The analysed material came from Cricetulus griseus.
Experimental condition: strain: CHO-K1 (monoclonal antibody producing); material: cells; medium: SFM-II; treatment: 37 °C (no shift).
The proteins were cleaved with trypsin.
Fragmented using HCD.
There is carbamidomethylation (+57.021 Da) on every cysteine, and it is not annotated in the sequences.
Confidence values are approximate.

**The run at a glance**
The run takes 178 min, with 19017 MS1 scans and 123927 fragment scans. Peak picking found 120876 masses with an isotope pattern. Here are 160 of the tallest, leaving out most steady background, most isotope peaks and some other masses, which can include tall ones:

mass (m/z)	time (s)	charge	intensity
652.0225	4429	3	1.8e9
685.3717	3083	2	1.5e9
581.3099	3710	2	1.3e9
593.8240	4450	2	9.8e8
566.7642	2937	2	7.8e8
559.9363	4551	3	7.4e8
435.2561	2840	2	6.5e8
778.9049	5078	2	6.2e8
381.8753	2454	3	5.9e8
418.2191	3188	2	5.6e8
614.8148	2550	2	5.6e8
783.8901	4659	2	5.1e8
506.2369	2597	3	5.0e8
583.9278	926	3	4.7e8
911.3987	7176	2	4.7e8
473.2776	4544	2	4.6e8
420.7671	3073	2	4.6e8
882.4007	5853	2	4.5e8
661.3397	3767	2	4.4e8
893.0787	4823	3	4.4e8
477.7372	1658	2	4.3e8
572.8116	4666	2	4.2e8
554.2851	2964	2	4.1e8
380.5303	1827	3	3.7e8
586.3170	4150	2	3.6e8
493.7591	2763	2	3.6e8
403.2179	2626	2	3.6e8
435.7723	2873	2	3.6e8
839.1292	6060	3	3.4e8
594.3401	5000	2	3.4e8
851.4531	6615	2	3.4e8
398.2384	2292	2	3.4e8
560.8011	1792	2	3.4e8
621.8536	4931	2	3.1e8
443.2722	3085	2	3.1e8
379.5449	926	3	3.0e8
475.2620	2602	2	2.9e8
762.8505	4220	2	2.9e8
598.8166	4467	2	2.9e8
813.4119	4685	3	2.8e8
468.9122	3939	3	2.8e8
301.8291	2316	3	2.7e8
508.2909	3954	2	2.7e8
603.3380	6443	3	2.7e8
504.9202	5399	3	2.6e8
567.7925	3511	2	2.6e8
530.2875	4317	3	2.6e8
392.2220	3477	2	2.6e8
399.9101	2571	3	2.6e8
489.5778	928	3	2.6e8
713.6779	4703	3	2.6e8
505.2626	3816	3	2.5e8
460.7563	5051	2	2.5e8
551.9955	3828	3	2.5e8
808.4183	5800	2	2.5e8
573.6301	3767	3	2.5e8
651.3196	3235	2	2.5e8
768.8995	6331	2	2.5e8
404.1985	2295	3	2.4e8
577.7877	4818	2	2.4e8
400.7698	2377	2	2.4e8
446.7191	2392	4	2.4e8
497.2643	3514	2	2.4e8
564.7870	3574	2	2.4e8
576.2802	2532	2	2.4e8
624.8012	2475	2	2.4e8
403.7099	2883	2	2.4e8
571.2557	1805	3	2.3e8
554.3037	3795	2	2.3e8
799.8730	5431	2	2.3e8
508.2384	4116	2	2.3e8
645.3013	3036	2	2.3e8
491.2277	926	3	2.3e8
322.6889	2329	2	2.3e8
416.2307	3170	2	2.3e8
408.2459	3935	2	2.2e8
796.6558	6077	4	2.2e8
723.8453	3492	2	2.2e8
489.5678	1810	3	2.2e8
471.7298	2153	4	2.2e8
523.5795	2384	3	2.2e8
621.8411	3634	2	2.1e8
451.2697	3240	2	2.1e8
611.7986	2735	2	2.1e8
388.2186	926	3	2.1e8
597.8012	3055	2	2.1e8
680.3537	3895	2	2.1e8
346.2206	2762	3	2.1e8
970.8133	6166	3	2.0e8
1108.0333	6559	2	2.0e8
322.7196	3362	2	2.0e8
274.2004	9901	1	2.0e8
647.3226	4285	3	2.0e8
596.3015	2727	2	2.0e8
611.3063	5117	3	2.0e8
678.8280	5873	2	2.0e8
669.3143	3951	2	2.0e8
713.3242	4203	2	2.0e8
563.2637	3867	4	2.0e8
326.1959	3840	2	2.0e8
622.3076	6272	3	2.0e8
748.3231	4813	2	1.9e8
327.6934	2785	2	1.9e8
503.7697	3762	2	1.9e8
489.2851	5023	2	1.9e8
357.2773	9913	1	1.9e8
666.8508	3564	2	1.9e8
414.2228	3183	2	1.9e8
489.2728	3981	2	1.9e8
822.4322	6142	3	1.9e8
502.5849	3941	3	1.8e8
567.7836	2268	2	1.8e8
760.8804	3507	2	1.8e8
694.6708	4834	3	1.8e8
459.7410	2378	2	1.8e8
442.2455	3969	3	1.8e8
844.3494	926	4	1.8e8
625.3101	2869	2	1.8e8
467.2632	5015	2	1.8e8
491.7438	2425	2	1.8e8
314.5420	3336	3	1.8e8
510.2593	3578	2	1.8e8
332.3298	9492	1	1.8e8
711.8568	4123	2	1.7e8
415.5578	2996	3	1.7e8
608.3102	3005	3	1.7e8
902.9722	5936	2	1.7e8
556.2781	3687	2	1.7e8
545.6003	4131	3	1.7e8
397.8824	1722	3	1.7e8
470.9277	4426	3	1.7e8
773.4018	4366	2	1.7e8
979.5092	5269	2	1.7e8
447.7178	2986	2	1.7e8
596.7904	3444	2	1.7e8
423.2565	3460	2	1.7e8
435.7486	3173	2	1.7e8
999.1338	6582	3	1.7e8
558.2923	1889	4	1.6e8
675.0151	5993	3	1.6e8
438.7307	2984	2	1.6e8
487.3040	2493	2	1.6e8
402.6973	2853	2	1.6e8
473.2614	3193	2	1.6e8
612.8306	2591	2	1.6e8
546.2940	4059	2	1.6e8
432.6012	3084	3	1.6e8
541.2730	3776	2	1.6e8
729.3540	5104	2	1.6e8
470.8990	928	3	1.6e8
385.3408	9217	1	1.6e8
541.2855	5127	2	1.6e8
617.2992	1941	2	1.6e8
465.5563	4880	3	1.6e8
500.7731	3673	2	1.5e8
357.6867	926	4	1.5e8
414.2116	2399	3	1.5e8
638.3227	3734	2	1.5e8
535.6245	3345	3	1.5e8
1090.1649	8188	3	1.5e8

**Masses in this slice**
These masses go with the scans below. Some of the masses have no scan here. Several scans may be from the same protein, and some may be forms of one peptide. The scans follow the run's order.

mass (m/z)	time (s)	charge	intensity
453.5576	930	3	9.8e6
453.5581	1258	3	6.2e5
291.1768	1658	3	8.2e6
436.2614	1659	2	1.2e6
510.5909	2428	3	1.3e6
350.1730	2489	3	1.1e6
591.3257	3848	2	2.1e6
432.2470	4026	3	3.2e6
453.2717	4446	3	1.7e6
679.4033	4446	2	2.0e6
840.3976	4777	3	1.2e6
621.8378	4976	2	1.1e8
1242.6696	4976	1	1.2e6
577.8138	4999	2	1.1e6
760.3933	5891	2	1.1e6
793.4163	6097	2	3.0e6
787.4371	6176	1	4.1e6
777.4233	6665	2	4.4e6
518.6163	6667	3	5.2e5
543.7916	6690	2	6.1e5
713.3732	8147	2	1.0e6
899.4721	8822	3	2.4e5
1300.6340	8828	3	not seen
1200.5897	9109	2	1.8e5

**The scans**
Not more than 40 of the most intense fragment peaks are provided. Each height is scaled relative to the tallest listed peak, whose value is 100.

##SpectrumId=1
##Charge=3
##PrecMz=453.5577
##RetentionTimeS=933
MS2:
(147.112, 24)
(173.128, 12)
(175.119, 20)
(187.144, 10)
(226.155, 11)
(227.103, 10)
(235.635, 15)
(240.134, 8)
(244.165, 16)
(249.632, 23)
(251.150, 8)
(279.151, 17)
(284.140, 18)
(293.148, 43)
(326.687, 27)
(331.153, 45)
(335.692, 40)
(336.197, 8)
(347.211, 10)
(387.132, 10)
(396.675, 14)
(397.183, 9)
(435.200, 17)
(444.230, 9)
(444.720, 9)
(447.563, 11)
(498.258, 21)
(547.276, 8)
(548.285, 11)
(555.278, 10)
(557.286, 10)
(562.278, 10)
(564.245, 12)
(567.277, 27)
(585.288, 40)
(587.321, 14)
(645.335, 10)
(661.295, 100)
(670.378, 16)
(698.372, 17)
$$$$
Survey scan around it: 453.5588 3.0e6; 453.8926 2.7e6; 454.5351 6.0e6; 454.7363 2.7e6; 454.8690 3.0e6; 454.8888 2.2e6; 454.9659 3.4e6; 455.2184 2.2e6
Leading candidate: FRGHSIPECQK
Match confidence: 99%
Source protein: Citrate synthase (Cs, A0A9J7F5P3)
Identified fragments: {"y1": 147.112, "int PE": 227.103, "b4 2+": 249.632, "b5-H2O 2+": 284.140, "b5 2+": 293.148, "y5 2+": 331.153, "int PEC": 387.132, "y3": 435.200, "b4": 498.258, "y4": 564.245, "b5-H2O": 567.277, "b5": 585.288, "y5": 661.295, "a6": 670.378, "b6": 698.372}

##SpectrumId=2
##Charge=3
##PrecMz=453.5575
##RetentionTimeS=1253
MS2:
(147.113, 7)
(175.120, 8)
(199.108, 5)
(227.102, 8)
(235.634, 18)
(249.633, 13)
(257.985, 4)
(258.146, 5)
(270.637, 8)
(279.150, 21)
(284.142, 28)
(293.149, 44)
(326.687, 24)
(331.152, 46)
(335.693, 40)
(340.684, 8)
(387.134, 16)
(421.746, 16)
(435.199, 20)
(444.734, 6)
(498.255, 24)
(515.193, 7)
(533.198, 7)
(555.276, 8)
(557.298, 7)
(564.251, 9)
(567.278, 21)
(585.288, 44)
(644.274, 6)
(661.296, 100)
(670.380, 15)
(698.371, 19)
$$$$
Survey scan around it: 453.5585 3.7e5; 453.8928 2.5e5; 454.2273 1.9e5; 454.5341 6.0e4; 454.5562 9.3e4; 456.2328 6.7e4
Same precursor as scan 1, but 5 min later. Recurring here: scan 1's b4 2+, b5, b5 2+, b6, y1, y3, y5 and y5 2+.
Leading candidate: FRGHSIPECQK
Match confidence: 99%
Source protein: Citrate synthase (Cs, A0A9J7F5P3)
Identified fragments: {"y1": 147.113, "int PE-CO": 199.108, "int PE": 227.102, "b4 2+": 249.633, "y2-NH3": 258.146, "b5-H2O 2+": 284.142, "b5 2+": 293.149, "y5 2+": 331.152, "b6-H2O 2+": 340.684, "int PEC": 387.134, "y3": 435.199, "b4": 498.255, "int PECQ": 515.193, "b5-H2O": 567.278, "b5": 585.288, "y5-NH3": 644.274, "y5": 661.296, "a6": 670.380, "b6": 698.371}

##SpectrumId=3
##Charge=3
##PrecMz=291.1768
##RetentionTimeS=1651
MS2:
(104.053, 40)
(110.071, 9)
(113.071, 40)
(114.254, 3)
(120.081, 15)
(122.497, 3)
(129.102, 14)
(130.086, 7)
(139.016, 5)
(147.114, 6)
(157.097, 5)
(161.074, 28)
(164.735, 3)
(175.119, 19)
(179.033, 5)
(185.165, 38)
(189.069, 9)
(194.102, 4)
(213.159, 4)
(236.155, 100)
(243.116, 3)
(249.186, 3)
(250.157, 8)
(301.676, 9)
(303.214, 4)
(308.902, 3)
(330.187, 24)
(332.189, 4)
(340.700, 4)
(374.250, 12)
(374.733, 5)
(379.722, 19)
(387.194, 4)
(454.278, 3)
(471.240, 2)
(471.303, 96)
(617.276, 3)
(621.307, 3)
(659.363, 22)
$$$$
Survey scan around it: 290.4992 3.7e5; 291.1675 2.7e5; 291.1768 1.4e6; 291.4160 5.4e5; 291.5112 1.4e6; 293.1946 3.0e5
Leading candidate: LVGMPAKR
Match confidence: 99%
Source protein: Stress-70 protein, mitochondrial (HSPA9, O35501)
Identified fragments: {"immonium M": 104.053, "int VG-CO": 129.102, "int VG": 157.097, "int GM-CO": 161.074, "y1": 175.119, "a2": 185.165, "int GM": 189.069, "b2": 213.159, "y4 2+": 236.155, "y5 2+": 301.676, "y2": 303.214, "y6 2+": 330.187, "y3": 374.250, "y7 2+": 379.722, "y4-NH3": 454.278, "y4": 471.303, "y6": 659.363}

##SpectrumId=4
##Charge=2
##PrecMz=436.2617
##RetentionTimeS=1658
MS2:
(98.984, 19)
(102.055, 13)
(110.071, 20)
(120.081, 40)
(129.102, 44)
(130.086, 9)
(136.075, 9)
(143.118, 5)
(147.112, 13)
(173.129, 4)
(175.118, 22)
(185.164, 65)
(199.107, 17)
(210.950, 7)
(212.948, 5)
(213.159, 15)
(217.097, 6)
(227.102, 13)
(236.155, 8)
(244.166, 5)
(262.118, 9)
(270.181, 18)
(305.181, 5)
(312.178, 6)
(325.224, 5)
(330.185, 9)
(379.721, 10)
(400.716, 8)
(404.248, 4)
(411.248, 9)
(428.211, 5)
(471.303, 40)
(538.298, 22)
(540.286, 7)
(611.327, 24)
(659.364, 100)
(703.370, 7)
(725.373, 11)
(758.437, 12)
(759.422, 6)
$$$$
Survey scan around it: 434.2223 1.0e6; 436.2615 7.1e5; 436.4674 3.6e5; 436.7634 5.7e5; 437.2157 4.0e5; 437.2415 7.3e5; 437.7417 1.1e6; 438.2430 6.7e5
Same neutral mass as scan 3, in a different charge state and at about the same time. Shared peaks include that scan's b2, y1, y4, y4 2+, y6, y6 2+ and y7 2+.
Leading candidate: LVGMPAKR
Match confidence: 95%
Source protein: Stress-70 protein, mitochondrial (HSPA9, O35501)
Identified fragments: {"y1": 175.118, "a2": 185.164, "b2": 213.159, "y4 2+": 236.155, "b3": 270.181, "y6 2+": 330.185, "y7 2+": 379.721, "y4": 471.303, "y6": 659.364, "y7": 758.437}

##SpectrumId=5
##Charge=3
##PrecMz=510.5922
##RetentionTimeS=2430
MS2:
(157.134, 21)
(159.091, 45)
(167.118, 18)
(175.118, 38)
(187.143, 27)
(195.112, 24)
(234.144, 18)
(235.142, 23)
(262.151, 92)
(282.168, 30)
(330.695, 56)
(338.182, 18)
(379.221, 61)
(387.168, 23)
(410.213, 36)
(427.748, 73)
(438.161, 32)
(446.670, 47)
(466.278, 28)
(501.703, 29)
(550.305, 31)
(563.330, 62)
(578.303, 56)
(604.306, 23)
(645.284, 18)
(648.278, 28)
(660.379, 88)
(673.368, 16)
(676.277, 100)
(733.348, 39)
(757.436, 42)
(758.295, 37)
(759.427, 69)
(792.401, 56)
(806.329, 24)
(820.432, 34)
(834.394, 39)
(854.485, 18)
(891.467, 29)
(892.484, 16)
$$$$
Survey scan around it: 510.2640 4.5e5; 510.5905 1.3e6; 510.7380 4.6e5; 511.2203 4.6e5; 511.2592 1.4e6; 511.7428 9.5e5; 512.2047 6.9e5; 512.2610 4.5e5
Leading candidate: RSPS[Phospho]PAPPPPPPPR
Match confidence: 65%
Also possible: RS[Phospho]PSPAPPPPPPPR (30%)
The site of the modification is ambiguous.
Source protein: Serine/arginine repetitive matrix protein 1 (Srrm1, A0A8C2M3Y0)
Identified fragments for the leading candidate: {"int PP-CO": 167.118, "y1": 175.118, "int PP": 195.112, "y5 2+": 282.168, "y6 2+": 330.695, "b7-H3PO4 2+": 338.182, "y7 2+": 379.221, "b7 2+": 387.168, "b4-H3PO4": 410.213, "y8 2+": 427.748, "y4": 466.278, "y5": 563.330, "b6-H3PO4": 578.303, "y6": 660.379, "b6": 676.277, "y7": 757.436, "y8": 854.485}

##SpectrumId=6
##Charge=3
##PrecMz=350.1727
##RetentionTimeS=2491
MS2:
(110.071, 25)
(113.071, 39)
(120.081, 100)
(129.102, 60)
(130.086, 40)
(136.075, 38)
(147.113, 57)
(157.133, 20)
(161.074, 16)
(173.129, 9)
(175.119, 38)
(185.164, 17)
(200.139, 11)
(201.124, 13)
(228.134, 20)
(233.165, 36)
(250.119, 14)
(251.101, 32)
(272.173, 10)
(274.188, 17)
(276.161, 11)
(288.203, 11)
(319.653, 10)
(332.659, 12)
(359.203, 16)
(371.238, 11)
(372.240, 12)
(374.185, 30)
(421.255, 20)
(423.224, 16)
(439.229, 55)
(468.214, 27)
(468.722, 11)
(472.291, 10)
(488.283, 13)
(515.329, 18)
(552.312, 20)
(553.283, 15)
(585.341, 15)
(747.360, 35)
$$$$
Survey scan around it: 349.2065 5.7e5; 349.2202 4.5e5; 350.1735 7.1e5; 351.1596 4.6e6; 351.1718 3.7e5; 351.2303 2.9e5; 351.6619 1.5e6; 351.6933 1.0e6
Leading candidate: LGMGHCFVK
Match confidence: 99%
Source protein: RNA polymerase-associated protein CTR9 homolog (Ctr9, G3HYL1)
Identified fragments: {"immonium H": 110.071, "immonium F": 120.081, "y1-H2O": 129.102, "y1-NH3": 130.086, "y1": 147.113, "y6 2+": 374.185, "y8 2+": 468.214, "y4": 553.283, "y6": 747.360}

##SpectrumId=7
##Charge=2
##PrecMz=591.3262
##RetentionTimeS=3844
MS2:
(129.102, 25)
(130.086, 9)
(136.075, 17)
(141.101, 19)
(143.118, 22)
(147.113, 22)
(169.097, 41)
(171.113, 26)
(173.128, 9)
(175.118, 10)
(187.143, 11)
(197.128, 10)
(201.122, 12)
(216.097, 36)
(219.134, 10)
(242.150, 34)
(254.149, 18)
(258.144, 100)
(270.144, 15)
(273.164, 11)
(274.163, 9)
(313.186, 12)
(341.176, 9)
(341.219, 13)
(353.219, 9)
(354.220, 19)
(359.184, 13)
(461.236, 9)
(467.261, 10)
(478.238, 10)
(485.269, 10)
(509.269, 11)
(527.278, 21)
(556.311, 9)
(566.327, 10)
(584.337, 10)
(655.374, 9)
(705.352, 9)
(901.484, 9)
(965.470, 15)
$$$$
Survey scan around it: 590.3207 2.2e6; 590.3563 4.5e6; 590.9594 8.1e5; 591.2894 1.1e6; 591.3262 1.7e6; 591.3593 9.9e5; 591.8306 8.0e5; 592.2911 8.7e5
Leading candidate: AVAVATAAPATPAA
Match confidence: 90%
Source protein: Serine/arginine repetitive matrix protein 1 (Srrm1, A0A8C2M3Y0)
Identified fragments: {"a2": 143.118, "b2": 171.113, "b3": 242.150, "y3": 258.144, "int PAT": 270.144, "y4-H2O": 341.176, "b4": 341.219, "y6-H2O": 509.269, "y6": 527.278, "b7-H2O": 566.327, "b7": 584.337, "b8": 655.374}

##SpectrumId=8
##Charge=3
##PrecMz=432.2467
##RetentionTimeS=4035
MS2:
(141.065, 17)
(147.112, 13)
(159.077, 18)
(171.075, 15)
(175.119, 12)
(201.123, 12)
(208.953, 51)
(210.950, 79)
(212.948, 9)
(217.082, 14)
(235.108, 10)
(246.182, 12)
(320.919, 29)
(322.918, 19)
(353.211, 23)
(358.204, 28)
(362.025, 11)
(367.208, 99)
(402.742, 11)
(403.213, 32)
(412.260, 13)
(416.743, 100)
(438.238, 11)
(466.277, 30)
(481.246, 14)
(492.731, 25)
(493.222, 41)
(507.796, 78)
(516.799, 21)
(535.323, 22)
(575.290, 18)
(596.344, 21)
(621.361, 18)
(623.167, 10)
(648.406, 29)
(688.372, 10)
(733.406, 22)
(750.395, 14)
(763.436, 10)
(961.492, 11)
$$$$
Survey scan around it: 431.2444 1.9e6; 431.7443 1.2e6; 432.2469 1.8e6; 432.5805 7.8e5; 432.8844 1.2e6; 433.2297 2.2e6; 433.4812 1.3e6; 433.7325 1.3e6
Leading candidate: RAALPSHVVTML
Match confidence: 99%
Source protein: Citrate synthase (Cs, A0A9J7F5P3)
Identified fragments: {"b7-H2O 2+": 358.204, "b7 2+": 367.208, "b4": 412.260, "b8 2+": 416.743, "b9 2+": 466.277, "b10-H2O 2+": 507.796, "b10 2+": 516.799, "b6": 596.344, "b7": 733.406}

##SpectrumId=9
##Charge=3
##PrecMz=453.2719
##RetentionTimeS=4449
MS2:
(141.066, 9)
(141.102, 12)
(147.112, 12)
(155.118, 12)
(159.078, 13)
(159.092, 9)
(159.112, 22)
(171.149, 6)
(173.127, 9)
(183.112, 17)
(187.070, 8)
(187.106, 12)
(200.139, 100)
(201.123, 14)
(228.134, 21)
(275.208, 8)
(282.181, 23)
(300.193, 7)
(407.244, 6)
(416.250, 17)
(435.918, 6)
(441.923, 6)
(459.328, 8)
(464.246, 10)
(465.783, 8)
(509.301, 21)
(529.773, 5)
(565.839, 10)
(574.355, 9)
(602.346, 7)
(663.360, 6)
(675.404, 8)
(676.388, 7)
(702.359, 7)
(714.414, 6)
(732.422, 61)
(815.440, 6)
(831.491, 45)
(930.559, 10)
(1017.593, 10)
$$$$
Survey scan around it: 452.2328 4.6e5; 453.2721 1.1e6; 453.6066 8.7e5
Leading candidate: NILSVVGTDALKK
Match confidence: 99%
Source protein: U4/U6 small nuclear ribonucleoprotein Prp4 (Prpf4, G3HI03)
Identified fragments: {"int GT-H2O": 141.066, "y1": 147.112, "int GT": 159.078, "int SV-CO": 159.112, "int LS-CO": 173.127, "int LS-H2O": 183.112, "int DA": 187.070, "int SV": 187.106, "a2": 200.139, "int LS": 201.123, "b2": 228.134, "y2": 275.208, "int LSV-H2O": 282.181, "int LSV": 300.193, "y8-H2O 2+": 407.244, "y8 2+": 416.250, "y4": 459.328, "y9 2+": 465.783, "y10 2+": 509.301, "y11 2+": 565.839, "y5": 574.355, "y6": 675.404, "y7-H2O": 714.414, "y7": 732.422, "y8": 831.491, "y9": 930.559, "y10": 1017.593}

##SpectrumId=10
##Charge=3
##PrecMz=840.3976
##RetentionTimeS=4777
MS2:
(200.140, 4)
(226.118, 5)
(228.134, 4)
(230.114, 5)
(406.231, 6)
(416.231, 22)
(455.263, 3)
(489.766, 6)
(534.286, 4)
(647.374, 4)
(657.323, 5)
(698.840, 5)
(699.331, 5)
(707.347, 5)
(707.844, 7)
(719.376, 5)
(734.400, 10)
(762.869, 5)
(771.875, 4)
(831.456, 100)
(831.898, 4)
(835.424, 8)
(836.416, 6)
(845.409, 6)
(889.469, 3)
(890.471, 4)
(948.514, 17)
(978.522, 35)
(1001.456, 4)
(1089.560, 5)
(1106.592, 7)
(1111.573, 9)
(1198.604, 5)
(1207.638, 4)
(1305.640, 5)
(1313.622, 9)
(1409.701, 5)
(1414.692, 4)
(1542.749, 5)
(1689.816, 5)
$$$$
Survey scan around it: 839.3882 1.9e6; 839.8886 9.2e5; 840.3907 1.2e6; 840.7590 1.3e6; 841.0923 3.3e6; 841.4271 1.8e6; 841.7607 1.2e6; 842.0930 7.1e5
Leading candidate: LHVYSSAAHFTDVAGREAGESWK with an M+1 precursor
Match confidence: 45%
Also possible: NFAMSGGMNPKCQPKHLQSTSAK (20%); another sequence or form (35%)
More than one sequence is compatible with the scan.
Source protein: Ryanodine receptor 2 (Ryr2, A0A9J7GR85), if the peptide is right
Identified fragments for the leading candidate: {"y15 2+": 845.409, "y15": 1689.816}

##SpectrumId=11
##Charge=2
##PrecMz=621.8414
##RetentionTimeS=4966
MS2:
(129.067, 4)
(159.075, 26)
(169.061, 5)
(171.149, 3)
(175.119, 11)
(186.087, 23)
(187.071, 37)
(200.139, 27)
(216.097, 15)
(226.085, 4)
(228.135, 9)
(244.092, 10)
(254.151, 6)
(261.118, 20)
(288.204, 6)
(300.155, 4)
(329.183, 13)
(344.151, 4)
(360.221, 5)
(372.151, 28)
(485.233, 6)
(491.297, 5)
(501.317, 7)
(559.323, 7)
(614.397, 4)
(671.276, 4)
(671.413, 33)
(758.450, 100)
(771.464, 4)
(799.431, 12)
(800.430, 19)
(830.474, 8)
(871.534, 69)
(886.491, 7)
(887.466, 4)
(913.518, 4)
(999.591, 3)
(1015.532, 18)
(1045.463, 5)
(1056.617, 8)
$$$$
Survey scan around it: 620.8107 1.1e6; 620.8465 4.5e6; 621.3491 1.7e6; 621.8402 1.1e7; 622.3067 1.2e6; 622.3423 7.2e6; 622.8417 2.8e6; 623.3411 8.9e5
Leading candidate: DAGQISGLNVLR
Match confidence: 99%
Source protein: Stress-70 protein, mitochondrial (HSPA9, O35501)
Identified fragments: {"int AG": 129.067, "a2": 159.075, "b2-H2O": 169.061, "y1": 175.119, "int GQ": 186.087, "b2": 187.071, "int LN-CO": 200.139, "a3": 216.097, "b3-H2O": 226.085, "int LN": 228.135, "b3": 244.092, "y2": 288.204, "int QIS": 329.183, "b4": 372.151, "b5": 485.233, "y9-H2O 2+": 491.297, "y4": 501.317, "y5": 614.397, "y6": 671.413, "y7": 758.450, "y8": 871.534, "y9": 999.591, "y10": 1056.617}

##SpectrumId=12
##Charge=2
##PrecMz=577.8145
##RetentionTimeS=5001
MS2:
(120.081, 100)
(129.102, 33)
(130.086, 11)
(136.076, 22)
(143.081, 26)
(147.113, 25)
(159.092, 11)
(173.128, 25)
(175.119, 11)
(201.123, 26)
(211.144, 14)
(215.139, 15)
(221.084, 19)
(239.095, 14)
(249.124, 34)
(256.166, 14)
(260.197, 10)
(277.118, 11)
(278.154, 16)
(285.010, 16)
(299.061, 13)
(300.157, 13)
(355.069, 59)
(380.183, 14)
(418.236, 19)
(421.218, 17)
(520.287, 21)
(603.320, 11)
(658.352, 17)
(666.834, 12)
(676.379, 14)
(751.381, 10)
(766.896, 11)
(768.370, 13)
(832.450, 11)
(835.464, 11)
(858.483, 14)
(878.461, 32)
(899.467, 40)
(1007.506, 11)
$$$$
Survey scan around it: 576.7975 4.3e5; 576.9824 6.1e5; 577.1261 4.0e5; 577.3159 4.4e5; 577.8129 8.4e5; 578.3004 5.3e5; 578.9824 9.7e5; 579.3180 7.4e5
Leading candidate: AALPSHVVTM[Oxidation]L
Match confidence: 60%
Also possible: another sequence or form (40%)
Source protein: Citrate synthase (Cs, A0A9J7F5P3), if the peptide is right
Identified fragments: {"b2": 143.081, "y2-CH4SO": 215.139, "b3": 256.166, "y3": 380.183, "b7": 676.379, "y8-CH4SO": 835.464, "b9-H2O": 858.483, "y8": 899.467}

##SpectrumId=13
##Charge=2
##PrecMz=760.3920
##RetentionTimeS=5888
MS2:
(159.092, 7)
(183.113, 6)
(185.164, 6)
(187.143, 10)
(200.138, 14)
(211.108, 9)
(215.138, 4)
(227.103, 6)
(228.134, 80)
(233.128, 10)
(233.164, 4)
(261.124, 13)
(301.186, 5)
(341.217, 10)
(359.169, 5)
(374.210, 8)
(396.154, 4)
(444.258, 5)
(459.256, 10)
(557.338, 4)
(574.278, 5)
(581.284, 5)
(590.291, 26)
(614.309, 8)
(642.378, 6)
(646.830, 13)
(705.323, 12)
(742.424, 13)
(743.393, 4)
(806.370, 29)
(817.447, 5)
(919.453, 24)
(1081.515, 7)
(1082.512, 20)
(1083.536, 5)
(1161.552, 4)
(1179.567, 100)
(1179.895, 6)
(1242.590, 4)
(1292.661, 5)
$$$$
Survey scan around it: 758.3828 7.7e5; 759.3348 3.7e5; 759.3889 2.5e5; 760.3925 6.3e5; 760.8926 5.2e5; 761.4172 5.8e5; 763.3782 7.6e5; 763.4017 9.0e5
Leading candidate: INLPYLTMDASGPK
Match confidence: 99%
Source protein: Stress-70 protein, mitochondrial (HSPA9, O35501)
Identified fragments: {"int LT-CO": 187.143, "a2": 200.138, "b2-NH3": 211.108, "int LT": 215.138, "b2": 228.134, "int PY-CO": 233.128, "int PY": 261.124, "y3": 301.186, "b3": 341.217, "y5": 459.256, "y6": 574.278, "y11-H2O 2+": 581.284, "y11 2+": 590.291, "y12 2+": 646.830, "y7": 705.323, "y8": 806.370, "y9": 919.453, "y10": 1082.512, "y11-H2O": 1161.552, "y11": 1179.567, "y12": 1292.661}

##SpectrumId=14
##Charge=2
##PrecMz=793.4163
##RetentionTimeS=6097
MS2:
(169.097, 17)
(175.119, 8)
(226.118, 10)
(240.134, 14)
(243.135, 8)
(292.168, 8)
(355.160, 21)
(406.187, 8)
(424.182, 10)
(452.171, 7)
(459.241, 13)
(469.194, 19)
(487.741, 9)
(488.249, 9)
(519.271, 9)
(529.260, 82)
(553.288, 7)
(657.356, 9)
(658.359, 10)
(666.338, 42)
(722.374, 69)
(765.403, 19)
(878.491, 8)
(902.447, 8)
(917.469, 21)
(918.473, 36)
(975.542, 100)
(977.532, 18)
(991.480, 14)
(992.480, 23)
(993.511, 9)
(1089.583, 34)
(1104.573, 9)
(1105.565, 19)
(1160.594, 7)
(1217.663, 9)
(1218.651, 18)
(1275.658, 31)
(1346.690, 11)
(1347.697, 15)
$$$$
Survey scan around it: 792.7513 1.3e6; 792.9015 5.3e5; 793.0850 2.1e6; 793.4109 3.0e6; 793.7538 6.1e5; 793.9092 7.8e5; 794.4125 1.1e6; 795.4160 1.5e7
Leading candidate: AAPAGENPLVFLCAR
Match confidence: 90%
Source protein: Protein Mis18-alpha (Mis18a, A0A9J7FYS3)
Identified fragments: {"int AP": 169.097, "y1": 175.119, "int PAG": 226.118, "b3": 240.134, "int PAGE": 355.160, "y3": 406.187, "y4": 519.271, "y5": 666.338, "y13 2+": 722.374, "y6": 765.403, "y7": 878.491, "y8": 975.542, "y9": 1089.583, "y11": 1275.658, "y12": 1346.690, "y12 13C": 1347.697}
Probably mixed in: GADKVNTFSALLLEPYKPPSTQ [z=3] - y5 529.260, y6 657.356, y8 917.469, b10 991.480, b11 1104.573

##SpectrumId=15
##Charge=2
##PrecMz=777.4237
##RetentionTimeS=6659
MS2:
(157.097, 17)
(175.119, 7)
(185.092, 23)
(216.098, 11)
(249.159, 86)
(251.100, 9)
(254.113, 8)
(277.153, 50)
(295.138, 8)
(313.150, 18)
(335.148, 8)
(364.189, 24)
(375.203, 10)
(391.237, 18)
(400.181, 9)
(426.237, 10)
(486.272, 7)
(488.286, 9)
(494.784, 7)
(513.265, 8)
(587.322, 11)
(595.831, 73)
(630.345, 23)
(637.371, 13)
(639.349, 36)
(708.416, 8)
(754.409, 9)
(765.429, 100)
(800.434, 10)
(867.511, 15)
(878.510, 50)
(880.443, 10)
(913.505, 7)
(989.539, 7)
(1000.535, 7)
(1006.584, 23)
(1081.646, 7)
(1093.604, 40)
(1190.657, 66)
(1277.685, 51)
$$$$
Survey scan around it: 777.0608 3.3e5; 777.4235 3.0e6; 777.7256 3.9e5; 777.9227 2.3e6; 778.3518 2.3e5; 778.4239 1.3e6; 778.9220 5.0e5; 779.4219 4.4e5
Leading candidate: LYSPSQIGAFVLMK
Match confidence: 99%
Source protein: Stress-70 protein, mitochondrial (HSPA9, O35501)
Identified fragments: {"int SP-CO": 157.097, "int SP": 185.092, "int SQ": 216.098, "a2": 249.159, "int YS": 251.100, "b2": 277.153, "int PSQ-H2O": 295.138, "int PSQ": 313.150, "b3": 364.189, "int GAFV": 375.203, "y3": 391.237, "int SPSQ": 400.181, "int PSQI": 426.237, "y11-NH3 2+": 587.322, "y11 2+": 595.831, "y12-H2O 2+": 630.345, "y5": 637.371, "y12 2+": 639.349, "y6": 708.416, "y7": 765.429, "y8": 878.510, "y9-NH3": 989.539, "y9": 1006.584, "y10": 1093.604, "y11": 1190.657, "y12": 1277.685}

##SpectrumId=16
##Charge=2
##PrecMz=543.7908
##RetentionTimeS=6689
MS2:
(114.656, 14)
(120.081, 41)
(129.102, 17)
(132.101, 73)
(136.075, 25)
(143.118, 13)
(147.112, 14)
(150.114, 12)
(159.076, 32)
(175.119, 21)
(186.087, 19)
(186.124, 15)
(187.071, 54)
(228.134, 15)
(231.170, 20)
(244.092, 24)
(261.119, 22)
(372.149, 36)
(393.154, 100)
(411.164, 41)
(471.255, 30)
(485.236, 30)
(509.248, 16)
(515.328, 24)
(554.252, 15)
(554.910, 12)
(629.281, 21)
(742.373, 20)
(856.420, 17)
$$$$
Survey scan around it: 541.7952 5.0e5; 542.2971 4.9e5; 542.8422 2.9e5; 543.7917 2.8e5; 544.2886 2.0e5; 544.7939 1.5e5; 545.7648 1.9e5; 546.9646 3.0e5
Against scan 11, this peptide measures about 156.10 Da lighter. Recurring here: that scan's b2, b3, b4 and b5. Shifted by that mass: that scan's y2 to 132.101 (y1 here).
Leading candidate: DAGQISGLNVL
Match confidence: 99%
Source protein: Stress-70 protein, mitochondrial (HSPA9, O35501)
Identified fragments: {"y1": 132.101, "a2": 159.076, "int GQ": 186.087, "b2": 187.071, "int LN": 228.134, "y2": 231.170, "b3": 244.092, "b4": 372.149, "b5": 485.236, "b6-H2O": 554.252, "b7": 629.281, "b8": 742.373, "b9": 856.420}

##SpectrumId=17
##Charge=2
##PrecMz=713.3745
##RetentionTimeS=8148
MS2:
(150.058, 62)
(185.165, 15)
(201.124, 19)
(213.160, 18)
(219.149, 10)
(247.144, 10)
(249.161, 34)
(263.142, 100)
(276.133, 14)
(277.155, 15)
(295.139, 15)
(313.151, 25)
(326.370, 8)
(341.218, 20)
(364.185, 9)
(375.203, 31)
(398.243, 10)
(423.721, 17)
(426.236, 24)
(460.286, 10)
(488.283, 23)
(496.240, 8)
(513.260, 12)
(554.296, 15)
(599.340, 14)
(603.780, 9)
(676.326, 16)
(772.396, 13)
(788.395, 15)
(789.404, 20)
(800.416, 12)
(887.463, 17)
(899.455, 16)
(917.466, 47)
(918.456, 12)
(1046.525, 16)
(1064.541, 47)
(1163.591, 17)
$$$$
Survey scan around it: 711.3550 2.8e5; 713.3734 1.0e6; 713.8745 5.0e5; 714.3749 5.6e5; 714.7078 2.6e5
Against scan 15, this peptide measures about 128.10 Da lighter. The peaks in common include scan 15's b2 and b3. Moved by the same mass: scan 15's y3 to 263.142 (y2 here).
Leading candidate: LYSPSQIGAFVLM
Match confidence: 99%
Source protein: Stress-70 protein, mitochondrial (HSPA9, O35501)
Identified fragments: {"y1": 150.058, "int VL-CO": 185.165, "int VL": 213.160, "int FV-CO": 219.149, "int FV": 247.144, "a2": 249.161, "y2": 263.142, "int GAF": 276.133, "b2": 277.155, "int PSQ-H2O": 295.139, "int PSQ": 313.151, "b3": 364.185, "int GAFV": 375.203, "int PSQI": 426.236, "b6": 676.326, "b7-NH3": 772.396, "b7": 789.404, "b9-H2O": 899.455, "b9": 917.466, "b10-H2O": 1046.525, "b10": 1064.541, "b11": 1163.591}

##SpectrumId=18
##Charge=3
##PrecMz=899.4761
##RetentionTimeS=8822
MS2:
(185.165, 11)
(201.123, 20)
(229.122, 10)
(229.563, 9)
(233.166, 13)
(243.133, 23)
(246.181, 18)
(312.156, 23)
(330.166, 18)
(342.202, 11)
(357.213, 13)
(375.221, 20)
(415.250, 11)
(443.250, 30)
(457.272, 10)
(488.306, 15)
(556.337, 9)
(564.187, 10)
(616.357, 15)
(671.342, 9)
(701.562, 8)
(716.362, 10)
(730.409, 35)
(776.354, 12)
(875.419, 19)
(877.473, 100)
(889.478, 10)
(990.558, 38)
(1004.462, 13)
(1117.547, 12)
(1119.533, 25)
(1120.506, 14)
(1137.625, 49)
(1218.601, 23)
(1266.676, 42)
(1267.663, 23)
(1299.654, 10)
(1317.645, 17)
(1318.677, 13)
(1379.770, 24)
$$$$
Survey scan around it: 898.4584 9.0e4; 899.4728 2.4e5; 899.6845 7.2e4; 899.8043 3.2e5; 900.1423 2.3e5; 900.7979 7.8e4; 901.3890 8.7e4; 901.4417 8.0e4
Leading candidate: VTEILGFEDDVVIEFIFNQLEVK
Match confidence: 90%
Source protein: Serine/arginine repetitive matrix protein 1 (Srrm1, A0A8C2M3Y0)
Identified fragments: {"b2": 201.123, "int EI": 243.133, "y2": 246.181, "b3-H2O": 312.156, "b3": 330.166, "int VIE": 342.202, "y3-H2O": 357.213, "y3": 375.221, "b4": 443.250, "y4": 488.306, "b5": 556.337, "y5": 616.357, "y6": 730.409, "y7": 877.473, "b8": 889.478, "y8": 990.558, "b10": 1119.533, "y9": 1137.625, "b11": 1218.601, "y10": 1266.676, "b12-H2O": 1299.654, "b12": 1317.645, "y11": 1379.770}

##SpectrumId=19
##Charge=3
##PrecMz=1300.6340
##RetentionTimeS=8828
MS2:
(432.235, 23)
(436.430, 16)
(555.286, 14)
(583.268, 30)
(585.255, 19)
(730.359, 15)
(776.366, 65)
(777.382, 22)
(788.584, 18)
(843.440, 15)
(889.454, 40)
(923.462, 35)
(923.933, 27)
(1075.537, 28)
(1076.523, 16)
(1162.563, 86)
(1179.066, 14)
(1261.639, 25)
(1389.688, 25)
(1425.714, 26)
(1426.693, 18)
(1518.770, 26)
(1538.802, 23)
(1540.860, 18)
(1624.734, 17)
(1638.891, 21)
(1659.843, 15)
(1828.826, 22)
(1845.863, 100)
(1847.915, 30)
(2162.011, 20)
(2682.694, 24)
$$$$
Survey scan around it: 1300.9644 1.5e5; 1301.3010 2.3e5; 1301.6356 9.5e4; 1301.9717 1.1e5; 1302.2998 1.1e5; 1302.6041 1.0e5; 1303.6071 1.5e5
Leading candidate: GGEEPLPEGLFWLLVTGQMPTEEQVSWLSQEWAR
Match confidence: 90%
Source protein: Citrate synthase (Cs, A0A9J7F5P3)
Identified fragments: {"y3": 432.235, "b6": 583.268, "int PTEEQ": 585.255, "int PEGLFW": 730.359, "y6": 776.366, "y7": 889.454, "y8": 1075.537, "y9": 1162.563, "y10": 1261.639, "y11": 1389.688, "b13": 1425.714, "b14": 1538.802, "y15-NH3": 1828.826, "y15": 1845.863, "y18": 2162.011}

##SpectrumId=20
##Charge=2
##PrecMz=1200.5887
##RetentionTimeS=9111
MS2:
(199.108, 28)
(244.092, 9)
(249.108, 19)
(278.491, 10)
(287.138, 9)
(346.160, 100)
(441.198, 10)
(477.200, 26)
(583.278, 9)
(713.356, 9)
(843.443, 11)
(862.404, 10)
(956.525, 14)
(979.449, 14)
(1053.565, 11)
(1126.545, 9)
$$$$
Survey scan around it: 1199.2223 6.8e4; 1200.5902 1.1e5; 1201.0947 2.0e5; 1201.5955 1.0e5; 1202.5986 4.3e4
Leading candidate: GGEEPLPEGLFWLLVTGQMPTE
Match confidence: 90%
Source protein: Citrate synthase (Cs, A0A9J7F5P3)
Identified fragments: {"int PT": 199.108, "b3": 244.092, "y2": 249.108, "int TGQ": 287.138, "y3": 346.160, "y4": 477.200, "b6": 583.278, "y8": 862.404, "b11": 1126.545}

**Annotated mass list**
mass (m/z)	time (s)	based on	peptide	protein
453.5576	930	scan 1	FRGHSIPECQK	Citrate synthase (A0A9J7F5P3)
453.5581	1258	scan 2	FRGHSIPECQK	Citrate synthase (A0A9J7F5P3)
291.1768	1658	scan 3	LVGMPAKR	HSPA9
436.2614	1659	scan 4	LVGMPAKR	HSPA9
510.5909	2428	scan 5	RSPS[Phospho]PAPPPPPPPR (site uncertain)	Srrm1
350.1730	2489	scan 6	LGMGHCFVK	Ctr9
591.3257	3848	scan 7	AVAVATAAPATPAA	Srrm1
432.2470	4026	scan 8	RAALPSHVVTML	Citrate synthase (A0A9J7F5P3)
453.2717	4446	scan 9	NILSVVGTDALKK	Prpf4
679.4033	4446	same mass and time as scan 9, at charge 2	NILSVVGTDALKK	Prpf4
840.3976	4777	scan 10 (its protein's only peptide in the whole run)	LHVYSSAAHFTDVAGREAGESWK with an M+1 precursor (only a guess)	Ryr2, if the peptide is right (rests on one peptide)
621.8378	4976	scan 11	DAGQISGLNVLR	HSPA9
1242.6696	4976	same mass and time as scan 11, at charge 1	DAGQISGLNVLR	HSPA9
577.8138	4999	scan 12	AALPSHVVTM[Oxidation]L (uncertain)	Citrate synthase (A0A9J7F5P3), if the peptide is right
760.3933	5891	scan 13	INLPYLTMDASGPK	HSPA9
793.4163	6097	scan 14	AAPAGENPLVFLCAR	Mis18a
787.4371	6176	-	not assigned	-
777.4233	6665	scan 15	LYSPSQIGAFVLMK	HSPA9
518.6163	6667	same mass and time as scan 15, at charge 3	LYSPSQIGAFVLMK	HSPA9
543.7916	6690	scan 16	DAGQISGLNVL	HSPA9
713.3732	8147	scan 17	LYSPSQIGAFVLM	HSPA9
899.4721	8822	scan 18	VTEILGFEDDVVIEFIFNQLEVK	Srrm1
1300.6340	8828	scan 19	GGEEPLPEGLFWLLVTGQMPTEEQVSWLSQEWAR	Citrate synthase (A0A9J7F5P3)
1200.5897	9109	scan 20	GGEEPLPEGLFWLLVTGQMPTE	Citrate synthase (A0A9J7F5P3)

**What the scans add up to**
- Scans 1, 2, 8, 19 and 20: 4 peptides of Citrate synthase (Cs, A0A9J7F5P3). These scans cover residues 93-103 and 110-155 of its 466 residues. Scan 12 may belong here too.
- Scans 3, 4, 11, 13, 15, 16 and 17: 6 peptides of Stress-70 protein, mitochondrial (HSPA9, O35501). These scans cover residues 100-107, 160-173, 207-218 and 327-340 of its 679 residues.
- Scans 5, 7 and 18: 3 peptides of Serine/arginine repetitive matrix protein 1 (Srrm1, A0A8C2M3Y0). These scans cover residues 51-73, 566-579 and 866-879 of its 934 residues.